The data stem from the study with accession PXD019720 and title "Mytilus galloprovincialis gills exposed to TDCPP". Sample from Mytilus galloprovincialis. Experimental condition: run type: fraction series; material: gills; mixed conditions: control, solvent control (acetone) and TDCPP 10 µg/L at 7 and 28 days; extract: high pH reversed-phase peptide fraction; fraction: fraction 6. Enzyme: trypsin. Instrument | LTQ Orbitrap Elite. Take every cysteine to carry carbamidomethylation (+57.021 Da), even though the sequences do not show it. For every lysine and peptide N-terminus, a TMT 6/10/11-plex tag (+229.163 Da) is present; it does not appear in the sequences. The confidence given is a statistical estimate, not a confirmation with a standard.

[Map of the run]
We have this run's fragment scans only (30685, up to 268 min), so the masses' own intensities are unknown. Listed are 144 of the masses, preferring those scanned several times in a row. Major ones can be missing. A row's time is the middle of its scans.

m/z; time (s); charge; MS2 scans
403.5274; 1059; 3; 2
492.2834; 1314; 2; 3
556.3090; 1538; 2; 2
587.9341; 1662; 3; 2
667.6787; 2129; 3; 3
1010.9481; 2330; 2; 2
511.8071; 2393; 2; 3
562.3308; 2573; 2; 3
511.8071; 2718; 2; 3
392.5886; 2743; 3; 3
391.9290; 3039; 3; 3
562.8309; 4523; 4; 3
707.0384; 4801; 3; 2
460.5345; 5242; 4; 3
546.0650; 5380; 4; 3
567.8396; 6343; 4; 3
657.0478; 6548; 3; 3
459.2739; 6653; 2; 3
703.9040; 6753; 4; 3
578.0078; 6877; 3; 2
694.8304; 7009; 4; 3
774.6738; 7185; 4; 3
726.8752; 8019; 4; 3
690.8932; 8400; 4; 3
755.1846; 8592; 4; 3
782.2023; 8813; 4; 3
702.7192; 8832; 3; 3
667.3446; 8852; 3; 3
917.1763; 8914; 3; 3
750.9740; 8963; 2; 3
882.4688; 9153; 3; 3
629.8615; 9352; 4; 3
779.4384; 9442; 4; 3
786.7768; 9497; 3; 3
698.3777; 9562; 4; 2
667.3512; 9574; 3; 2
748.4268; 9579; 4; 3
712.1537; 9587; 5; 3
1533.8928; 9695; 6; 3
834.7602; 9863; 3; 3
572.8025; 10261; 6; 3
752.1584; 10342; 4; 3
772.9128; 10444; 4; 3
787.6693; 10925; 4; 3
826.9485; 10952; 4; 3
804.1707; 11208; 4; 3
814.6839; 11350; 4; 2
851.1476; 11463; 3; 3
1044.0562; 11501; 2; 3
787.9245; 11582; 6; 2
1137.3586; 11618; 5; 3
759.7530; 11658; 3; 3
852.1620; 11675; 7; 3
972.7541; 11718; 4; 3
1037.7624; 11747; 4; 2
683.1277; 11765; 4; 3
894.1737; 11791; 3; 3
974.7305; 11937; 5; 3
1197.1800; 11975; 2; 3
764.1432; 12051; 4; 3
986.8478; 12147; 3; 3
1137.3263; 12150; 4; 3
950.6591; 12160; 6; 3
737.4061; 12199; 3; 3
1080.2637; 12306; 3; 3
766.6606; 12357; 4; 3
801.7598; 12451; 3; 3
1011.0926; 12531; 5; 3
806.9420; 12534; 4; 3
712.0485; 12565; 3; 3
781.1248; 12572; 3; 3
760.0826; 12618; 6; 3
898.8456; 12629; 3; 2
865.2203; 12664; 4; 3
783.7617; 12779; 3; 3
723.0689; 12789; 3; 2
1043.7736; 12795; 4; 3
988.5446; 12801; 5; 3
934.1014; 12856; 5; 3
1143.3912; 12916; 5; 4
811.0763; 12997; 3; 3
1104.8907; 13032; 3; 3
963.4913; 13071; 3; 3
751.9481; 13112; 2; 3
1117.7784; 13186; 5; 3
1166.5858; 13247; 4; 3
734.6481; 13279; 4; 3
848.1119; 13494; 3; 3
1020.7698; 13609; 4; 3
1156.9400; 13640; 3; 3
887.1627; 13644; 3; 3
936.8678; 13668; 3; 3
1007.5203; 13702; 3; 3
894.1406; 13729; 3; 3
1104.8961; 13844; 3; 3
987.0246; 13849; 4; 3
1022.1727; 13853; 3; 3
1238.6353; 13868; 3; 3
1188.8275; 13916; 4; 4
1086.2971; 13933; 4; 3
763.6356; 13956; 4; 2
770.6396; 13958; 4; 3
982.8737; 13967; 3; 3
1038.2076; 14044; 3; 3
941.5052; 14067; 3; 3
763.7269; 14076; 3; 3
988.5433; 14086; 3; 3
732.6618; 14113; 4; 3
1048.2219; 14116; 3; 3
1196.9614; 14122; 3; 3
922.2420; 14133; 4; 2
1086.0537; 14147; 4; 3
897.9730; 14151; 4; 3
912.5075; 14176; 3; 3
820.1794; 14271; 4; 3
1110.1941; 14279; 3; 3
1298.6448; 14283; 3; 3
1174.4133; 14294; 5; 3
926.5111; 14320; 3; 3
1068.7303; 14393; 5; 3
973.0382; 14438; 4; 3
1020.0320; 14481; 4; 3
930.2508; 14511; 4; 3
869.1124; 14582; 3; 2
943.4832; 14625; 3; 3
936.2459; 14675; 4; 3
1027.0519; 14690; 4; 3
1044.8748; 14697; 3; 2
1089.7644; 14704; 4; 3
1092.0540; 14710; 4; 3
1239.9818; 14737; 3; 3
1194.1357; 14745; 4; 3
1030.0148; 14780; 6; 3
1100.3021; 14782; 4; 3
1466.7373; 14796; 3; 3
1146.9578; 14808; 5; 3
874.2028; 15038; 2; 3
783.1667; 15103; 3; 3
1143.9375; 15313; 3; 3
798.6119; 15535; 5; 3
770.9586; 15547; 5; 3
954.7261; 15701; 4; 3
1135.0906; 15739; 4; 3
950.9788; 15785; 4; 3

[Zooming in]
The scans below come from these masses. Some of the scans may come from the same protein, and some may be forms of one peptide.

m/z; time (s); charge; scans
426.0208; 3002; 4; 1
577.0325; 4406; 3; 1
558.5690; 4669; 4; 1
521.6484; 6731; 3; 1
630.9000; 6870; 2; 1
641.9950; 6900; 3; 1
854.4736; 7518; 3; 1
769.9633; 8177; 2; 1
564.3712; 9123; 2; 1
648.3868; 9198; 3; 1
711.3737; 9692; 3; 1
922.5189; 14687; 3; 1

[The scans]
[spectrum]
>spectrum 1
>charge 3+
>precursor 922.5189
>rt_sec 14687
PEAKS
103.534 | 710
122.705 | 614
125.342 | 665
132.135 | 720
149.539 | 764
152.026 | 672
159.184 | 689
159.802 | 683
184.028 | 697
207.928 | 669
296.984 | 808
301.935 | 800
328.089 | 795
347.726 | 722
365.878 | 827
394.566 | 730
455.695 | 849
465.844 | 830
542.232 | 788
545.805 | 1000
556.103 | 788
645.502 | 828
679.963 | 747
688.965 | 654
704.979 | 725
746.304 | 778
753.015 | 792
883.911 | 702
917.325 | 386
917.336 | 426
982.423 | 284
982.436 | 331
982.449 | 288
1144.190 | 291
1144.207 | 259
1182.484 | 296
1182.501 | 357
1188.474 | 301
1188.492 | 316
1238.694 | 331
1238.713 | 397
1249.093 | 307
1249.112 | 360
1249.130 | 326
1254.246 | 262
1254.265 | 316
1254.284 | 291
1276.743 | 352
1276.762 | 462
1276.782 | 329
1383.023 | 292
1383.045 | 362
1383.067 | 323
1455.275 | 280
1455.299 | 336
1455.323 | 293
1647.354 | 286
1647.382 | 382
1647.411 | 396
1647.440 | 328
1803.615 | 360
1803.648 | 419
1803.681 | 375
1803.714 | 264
Suggested sequence: not identified

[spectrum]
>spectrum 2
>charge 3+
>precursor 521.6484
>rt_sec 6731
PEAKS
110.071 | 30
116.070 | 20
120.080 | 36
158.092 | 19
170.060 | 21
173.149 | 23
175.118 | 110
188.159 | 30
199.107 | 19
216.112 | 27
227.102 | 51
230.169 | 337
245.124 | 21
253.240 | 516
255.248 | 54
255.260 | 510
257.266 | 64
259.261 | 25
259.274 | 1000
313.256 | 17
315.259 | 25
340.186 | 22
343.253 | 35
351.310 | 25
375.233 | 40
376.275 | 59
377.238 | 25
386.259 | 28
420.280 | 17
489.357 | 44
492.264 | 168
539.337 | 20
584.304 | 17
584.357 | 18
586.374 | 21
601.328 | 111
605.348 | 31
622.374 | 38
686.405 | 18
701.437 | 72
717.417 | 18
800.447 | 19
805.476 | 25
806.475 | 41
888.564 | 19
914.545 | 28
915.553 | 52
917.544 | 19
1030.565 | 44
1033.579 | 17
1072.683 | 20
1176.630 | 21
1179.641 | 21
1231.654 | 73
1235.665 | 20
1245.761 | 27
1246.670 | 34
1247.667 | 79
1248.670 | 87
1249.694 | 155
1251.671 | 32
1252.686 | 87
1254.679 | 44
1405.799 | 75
Suggested sequence: FDIKPEISR (0.90)
Protein: EF-hand domain-containing protein (MGAL_10B044847, A0A8B6BEK1)
Marked peaks: 175.118 y1, 375.233 y3, 601.328 y5, 377.238 b1, 492.264 b2, 605.348 b3, 158.092 y1-NH3, 245.124 y2-NH3, 584.304 y5-NH3, 120.080 immonium F, 230.169 intact tag

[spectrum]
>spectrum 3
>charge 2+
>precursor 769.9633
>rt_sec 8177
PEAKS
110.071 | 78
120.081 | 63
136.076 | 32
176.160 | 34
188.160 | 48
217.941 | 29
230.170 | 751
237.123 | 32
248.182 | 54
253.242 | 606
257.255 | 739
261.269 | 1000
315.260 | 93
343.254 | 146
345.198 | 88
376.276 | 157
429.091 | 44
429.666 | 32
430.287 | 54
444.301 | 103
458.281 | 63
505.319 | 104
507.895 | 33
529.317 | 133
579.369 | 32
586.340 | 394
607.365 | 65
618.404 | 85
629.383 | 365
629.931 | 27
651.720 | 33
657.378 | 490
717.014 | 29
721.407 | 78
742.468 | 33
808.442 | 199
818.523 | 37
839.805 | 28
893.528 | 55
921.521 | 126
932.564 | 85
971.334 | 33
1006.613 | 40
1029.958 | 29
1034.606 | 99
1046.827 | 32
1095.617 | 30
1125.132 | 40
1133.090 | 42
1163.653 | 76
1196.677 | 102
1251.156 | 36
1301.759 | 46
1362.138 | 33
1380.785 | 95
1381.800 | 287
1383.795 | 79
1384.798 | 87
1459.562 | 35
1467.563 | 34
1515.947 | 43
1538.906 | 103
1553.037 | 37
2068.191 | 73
Suggested sequence: ITYNLSIEK (0.40); else ITYNLSEIK (0.35); else none of these (0.25)
These differ by one swap of neighbours.
Marked peaks (first sequence): 376.276 y1, 505.319 y2, 618.404 y3, 818.523 y5, 932.564 y6, 1095.617 y7, 1196.677 y8, 343.254 b1, 444.301 b2, 607.365 b3, 721.407 b4, 921.521 b6, 1034.606 b7, 1163.653 b8, 315.260 a1, 579.369 a3, 893.528 a6, 1006.613 a7, 136.076 immonium Y, 230.170 intact tag

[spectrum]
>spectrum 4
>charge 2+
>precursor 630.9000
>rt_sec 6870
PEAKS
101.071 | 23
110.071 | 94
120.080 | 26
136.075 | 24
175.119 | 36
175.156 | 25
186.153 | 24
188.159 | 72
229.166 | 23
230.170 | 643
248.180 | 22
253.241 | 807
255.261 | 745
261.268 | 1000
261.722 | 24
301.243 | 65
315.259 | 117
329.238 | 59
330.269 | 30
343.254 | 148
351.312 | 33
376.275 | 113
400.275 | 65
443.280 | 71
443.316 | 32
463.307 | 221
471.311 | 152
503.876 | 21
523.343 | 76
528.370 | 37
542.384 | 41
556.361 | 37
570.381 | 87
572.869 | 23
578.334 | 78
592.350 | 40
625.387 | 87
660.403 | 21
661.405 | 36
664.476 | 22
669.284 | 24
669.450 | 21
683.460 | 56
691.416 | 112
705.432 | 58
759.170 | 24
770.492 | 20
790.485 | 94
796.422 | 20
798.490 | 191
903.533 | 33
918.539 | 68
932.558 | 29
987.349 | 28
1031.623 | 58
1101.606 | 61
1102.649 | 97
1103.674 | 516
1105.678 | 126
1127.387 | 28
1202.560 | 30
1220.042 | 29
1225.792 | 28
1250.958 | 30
Suggested sequence: LQVLDSK (0.98)
Protein: Uncharacterized protein (MGAL_10B091645, A0A8B6GPV5)
Marked peaks: 376.275 y1, 463.307 y2, 578.334 y3, 691.416 y4, 790.485 y5, 918.539 y6, 343.254 b1, 471.311 b2, 570.381 b3, 683.460 b4, 798.490 b5, 315.259 a1, 443.316 a2, 542.384 a3, 770.492 a5, 101.071 immonium Q, 230.170 intact tag

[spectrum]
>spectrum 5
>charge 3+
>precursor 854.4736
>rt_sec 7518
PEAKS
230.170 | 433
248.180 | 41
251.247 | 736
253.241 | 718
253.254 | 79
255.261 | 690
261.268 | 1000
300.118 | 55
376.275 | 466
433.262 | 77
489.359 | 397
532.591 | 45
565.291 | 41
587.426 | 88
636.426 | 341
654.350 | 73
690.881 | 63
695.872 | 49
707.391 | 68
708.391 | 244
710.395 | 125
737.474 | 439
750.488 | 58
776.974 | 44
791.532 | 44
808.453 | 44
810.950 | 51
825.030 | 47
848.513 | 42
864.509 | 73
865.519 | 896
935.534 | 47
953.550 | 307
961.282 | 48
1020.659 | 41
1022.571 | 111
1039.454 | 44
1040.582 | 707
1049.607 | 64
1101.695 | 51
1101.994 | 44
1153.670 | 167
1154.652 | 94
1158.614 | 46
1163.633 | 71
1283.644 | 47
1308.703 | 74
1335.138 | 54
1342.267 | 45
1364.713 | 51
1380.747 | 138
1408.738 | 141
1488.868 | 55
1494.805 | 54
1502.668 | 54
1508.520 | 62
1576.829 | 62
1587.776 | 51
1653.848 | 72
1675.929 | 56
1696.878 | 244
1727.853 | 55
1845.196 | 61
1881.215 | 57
Suggested sequence: KYDPSNSGTISSETFLK (0.99)
Protein: EF-hand domain-containing protein (MGAL_10B044847, A0A8B6BEK1)
Marked peaks: 376.275 y1, 489.359 y2, 636.426 y3, 737.474 y4, 953.550 y6, 1040.582 y7, 1153.670 y8, 1696.878 y14, 587.426 b1, 750.488 b2, 865.519 b3, 433.262 b3^2+, 1049.607 b5, 1163.633 b6, 654.350 b8^2+, 1408.738 b9, 848.513 y5-H2O, 935.534 y6-H2O, 1022.571 y7-H2O, 1380.747 y11-H2O, 690.881 y11-H2O^2+, 1494.805 y12-H2O, 695.872 b9-H2O^2+, 300.118 int DPS, 230.170 intact tag

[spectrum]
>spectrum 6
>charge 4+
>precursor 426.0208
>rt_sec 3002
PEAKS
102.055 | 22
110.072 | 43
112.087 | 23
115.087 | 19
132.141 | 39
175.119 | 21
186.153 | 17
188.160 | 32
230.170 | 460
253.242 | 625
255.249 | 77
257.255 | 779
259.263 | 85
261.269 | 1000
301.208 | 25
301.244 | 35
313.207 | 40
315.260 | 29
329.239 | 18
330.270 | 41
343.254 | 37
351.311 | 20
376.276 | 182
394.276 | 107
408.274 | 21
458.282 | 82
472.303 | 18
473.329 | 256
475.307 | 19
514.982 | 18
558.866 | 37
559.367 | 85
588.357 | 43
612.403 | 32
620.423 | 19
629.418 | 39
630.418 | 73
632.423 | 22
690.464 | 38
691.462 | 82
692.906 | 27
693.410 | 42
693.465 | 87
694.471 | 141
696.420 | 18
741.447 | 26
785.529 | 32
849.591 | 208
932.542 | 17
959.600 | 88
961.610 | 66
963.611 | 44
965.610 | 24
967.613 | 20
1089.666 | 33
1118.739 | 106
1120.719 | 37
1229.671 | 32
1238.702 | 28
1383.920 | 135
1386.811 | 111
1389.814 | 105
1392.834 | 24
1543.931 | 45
Suggested sequence: LDKQERPK (0.90)
Protein: WD repeat and coiled-coil-containing protein (MGAL_10B092318, A0A8B6GRE2)
Marked peaks: 376.276 y1, 473.329 y2, 343.254 b1, 458.282 b2, 408.274 b3^2+, 472.303 b4^2+, 612.403 y3-NH3, 741.447 y4-NH3, 315.260 a1, 102.055 immonium E, 112.087 immonium R-NH3, 230.170 intact tag

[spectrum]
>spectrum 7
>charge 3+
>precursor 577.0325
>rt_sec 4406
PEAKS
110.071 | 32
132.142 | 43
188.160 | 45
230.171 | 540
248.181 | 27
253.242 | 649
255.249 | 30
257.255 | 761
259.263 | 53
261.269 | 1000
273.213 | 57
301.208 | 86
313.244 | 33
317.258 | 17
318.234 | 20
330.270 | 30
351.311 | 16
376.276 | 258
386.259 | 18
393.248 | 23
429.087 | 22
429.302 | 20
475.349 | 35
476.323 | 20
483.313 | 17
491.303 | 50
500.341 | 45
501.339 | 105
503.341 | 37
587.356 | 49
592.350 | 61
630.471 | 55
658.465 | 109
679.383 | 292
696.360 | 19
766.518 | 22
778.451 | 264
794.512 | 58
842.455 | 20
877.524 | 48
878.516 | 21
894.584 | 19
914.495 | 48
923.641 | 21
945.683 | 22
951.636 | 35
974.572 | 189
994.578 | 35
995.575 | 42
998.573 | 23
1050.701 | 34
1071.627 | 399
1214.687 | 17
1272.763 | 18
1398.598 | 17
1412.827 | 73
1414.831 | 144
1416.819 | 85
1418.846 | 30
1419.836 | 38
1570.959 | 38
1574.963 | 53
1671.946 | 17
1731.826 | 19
Suggested sequence: AKPPVVSTDK (0.99)
Protein: Uncharacterized protein (MGAL_10B091645, A0A8B6GPV5)
Marked peaks: 376.276 y1, 491.303 y2, 592.350 y3, 679.383 y4, 778.451 y5, 877.524 y6, 974.572 y7, 1071.627 y8, 301.208 b1, 658.465 b2, 951.636 b5, 476.323 b5^2+, 1050.701 b6, 273.213 a1, 630.471 a2, 923.641 a5, 393.248 int PPVV, 230.171 intact tag

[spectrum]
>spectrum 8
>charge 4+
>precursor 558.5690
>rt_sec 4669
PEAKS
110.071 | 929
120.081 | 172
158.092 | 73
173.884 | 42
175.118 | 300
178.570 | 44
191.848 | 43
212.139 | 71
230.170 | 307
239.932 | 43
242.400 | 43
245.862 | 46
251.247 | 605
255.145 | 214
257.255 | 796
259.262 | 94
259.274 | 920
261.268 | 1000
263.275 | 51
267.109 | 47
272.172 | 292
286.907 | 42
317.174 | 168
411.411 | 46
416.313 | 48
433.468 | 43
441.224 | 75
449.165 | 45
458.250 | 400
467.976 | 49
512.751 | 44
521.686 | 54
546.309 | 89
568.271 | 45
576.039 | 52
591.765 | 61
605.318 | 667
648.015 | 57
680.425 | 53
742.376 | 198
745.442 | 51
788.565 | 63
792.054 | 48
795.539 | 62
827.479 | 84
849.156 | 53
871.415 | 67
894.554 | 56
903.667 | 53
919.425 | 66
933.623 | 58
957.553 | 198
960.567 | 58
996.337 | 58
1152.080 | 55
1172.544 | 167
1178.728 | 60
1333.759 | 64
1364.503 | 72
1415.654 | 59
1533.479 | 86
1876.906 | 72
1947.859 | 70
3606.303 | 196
Suggested sequence: KKDATEEHFWPR (0.99)
Protein: Cytosolic prostaglandin-E synthase (MGAL_10B034793, A0A8B6CE94)
Marked peaks: 175.118 y1, 272.172 y2, 458.250 y3, 605.318 y4, 742.376 y5, 871.415 y6, 1172.544 y9, 745.442 b7^2+, 158.092 y1-NH3, 255.145 y2-NH3, 441.224 y3-NH3, 110.071 immonium H, 120.081 immonium F, 230.170 intact tag

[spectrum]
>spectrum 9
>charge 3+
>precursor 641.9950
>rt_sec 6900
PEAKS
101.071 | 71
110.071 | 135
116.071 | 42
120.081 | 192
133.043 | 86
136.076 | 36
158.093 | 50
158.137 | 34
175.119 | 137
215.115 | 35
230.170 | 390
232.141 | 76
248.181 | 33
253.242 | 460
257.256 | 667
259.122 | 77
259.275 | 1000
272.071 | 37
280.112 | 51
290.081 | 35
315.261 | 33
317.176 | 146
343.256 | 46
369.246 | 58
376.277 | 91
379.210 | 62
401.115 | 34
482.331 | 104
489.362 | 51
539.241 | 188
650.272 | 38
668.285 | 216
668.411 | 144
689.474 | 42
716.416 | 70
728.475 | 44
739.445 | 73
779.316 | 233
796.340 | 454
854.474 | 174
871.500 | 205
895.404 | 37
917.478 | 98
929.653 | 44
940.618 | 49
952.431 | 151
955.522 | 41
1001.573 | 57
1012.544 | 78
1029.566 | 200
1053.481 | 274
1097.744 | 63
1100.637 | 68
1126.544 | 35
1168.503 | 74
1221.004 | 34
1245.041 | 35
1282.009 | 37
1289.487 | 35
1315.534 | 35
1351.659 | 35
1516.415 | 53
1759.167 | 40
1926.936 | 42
Suggested sequence: RLWADTGVQECFGR (0.99)
Protein: Guanine nucleotide-binding protein G(O) subunit alpha (MGAL_10B080115, A0A8B6BYM8)
Marked peaks: 175.119 y1, 232.141 y2, 379.210 y3, 539.241 y4, 668.285 y5, 796.340 y6, 895.404 y7, 952.431 y8, 1053.481 y9, 1168.503 y10, 871.500 b5, 1029.566 b7, 158.093 y1-NH3, 215.115 y2-NH3, 650.272 y5-H2O, 779.316 y6-NH3, 482.331 b2-NH3, 668.411 b3-NH3, 739.445 b4-NH3, 854.474 b5-NH3, 955.522 b6-NH3, 1012.544 b7-NH3, 1001.573 a7, 272.071 int EC-H2O, 290.081 int EC, 101.071 immonium Q, 120.081 immonium F, 133.043 immonium C(cam), 230.170 intact tag

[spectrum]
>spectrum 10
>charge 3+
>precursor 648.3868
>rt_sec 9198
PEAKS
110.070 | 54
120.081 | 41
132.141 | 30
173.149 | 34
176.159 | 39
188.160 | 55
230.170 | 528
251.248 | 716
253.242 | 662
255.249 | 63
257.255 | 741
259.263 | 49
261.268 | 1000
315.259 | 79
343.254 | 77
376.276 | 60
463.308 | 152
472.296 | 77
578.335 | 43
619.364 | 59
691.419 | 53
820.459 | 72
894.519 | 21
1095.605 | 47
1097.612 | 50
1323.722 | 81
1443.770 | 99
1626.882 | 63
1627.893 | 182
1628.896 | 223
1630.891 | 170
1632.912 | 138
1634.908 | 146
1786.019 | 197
Suggested sequence: IEFFKEIDSK (0.90)
Protein: Cytosolic prostaglandin-E synthase (MGAL_10B034793, A0A8B6CE94)
Marked peaks: 376.276 y1, 463.308 y2, 578.335 y3, 691.419 y4, 820.459 y5, 343.254 b1, 472.296 b2, 619.364 b3, 315.259 a1, 120.081 immonium F, 230.170 intact tag

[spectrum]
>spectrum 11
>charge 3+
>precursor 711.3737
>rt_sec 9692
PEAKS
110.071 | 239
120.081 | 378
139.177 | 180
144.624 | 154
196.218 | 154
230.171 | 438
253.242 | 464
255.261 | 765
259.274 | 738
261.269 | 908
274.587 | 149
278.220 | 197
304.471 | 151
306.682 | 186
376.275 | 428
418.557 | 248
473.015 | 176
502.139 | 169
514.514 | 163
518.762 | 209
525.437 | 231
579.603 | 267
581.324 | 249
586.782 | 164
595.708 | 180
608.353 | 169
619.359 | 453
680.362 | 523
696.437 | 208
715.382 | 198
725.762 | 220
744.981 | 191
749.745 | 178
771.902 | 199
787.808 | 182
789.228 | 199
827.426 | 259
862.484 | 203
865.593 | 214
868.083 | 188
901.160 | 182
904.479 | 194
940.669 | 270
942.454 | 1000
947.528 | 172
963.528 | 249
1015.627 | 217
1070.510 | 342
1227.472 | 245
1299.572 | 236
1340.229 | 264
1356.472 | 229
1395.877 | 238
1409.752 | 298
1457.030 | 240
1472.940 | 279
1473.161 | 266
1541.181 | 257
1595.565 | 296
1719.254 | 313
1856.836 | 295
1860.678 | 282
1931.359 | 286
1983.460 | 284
Suggested sequence: YWTFDQVTSGVQDK (0.99)
Protein: Fascin (MGAL_10B027908, A0A8B6FU64)
Marked peaks: 376.275 y1, 619.359 y3, 862.484 y6, 963.528 y7, 680.362 b3, 827.426 b4, 942.454 b5, 1070.510 b6, 120.081 immonium F, 230.171 intact tag

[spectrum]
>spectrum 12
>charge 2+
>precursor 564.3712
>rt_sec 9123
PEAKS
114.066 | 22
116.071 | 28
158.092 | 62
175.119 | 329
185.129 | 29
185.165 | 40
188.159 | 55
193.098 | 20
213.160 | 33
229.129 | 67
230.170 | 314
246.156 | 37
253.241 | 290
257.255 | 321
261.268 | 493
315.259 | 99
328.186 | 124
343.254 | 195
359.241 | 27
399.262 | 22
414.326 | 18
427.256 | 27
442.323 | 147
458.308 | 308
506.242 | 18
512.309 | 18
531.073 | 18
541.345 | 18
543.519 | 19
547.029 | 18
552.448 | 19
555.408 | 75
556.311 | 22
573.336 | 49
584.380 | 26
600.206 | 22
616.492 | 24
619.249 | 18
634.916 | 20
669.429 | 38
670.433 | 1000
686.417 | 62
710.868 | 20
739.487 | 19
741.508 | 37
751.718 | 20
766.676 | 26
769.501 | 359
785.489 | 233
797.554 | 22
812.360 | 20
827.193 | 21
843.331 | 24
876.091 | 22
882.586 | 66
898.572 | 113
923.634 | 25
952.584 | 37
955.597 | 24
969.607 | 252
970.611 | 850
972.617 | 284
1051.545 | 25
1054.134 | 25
Suggested sequence: LVLDVIAR (0.99)
Protein: Guanine nucleotide-binding protein G(O) subunit alpha (MGAL_10B080115, A0A8B6BYM8)
Marked peaks: 175.119 y1, 246.156 y2, 359.241 y3, 458.308 y4, 573.336 y5, 686.417 y6, 785.489 y7, 343.254 b1, 442.323 b2, 555.408 b3, 670.433 b4, 769.501 b5, 882.586 b6, 158.092 y1-NH3, 229.129 y2-NH3, 556.311 y5-NH3, 315.259 a1, 414.326 a2, 741.508 a5, 185.129 int IA, 185.165 int VL-CO, 213.160 int VL, 328.186 int VLD, 427.256 int VLDV, 230.170 intact tag

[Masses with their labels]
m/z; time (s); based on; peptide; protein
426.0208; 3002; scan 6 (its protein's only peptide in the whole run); LDKQERPK; WD repeat and coiled-coil-containing protein (A0A8B6GRE2) (rests on one peptide)
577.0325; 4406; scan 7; AKPPVVSTDK; Uncharacterized protein (A0A8B6GPV5)
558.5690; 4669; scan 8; KKDATEEHFWPR; Cytosolic prostaglandin-E synthase (A0A8B6CE94)
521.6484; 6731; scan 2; FDIKPEISR; EF-hand domain-containing protein (A0A8B6BEK1)
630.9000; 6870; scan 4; LQVLDSK; Uncharacterized protein (A0A8B6GPV5)
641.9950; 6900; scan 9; RLWADTGVQECFGR; Guanine nucleotide-binding protein G(O) subunit alpha (A0A8B6BYM8)
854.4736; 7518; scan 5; KYDPSNSGTISSETFLK; EF-hand domain-containing protein (A0A8B6BEK1)
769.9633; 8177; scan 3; ITYNLSIEK (only a guess); -
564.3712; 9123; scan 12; LVLDVIAR; Guanine nucleotide-binding protein G(O) subunit alpha (A0A8B6BYM8)
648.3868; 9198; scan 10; IEFFKEIDSK; Cytosolic prostaglandin-E synthase (A0A8B6CE94)
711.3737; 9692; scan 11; YWTFDQVTSGVQDK; Fascin (A0A8B6FU64)
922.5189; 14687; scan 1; not assigned; -

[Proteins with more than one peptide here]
- Scans 2 and 5: 2 peptides of EF-hand domain-containing protein (MGAL_10B044847, A0A8B6BEK1). These scans cover residues 311-327 and 673-681 of its 948 residues.
- Scans 4 and 7: 2 peptides of Uncharacterized protein (MGAL_10B091645, A0A8B6GPV5). These scans cover residues 444-453 and 757-763 of its 1626 residues.
- Scans 8 and 10: 2 peptides of Cytosolic prostaglandin-E synthase (MGAL_10B034793, A0A8B6CE94). These scans cover residues 74-83 and 100-111 of its 192 residues.
- Scans 9 and 12: 2 peptides of Guanine nucleotide-binding protein G(O) subunit alpha (MGAL_10B080115, A0A8B6BYM8). These scans cover residues 99-106 and 123-136 of its 347 residues.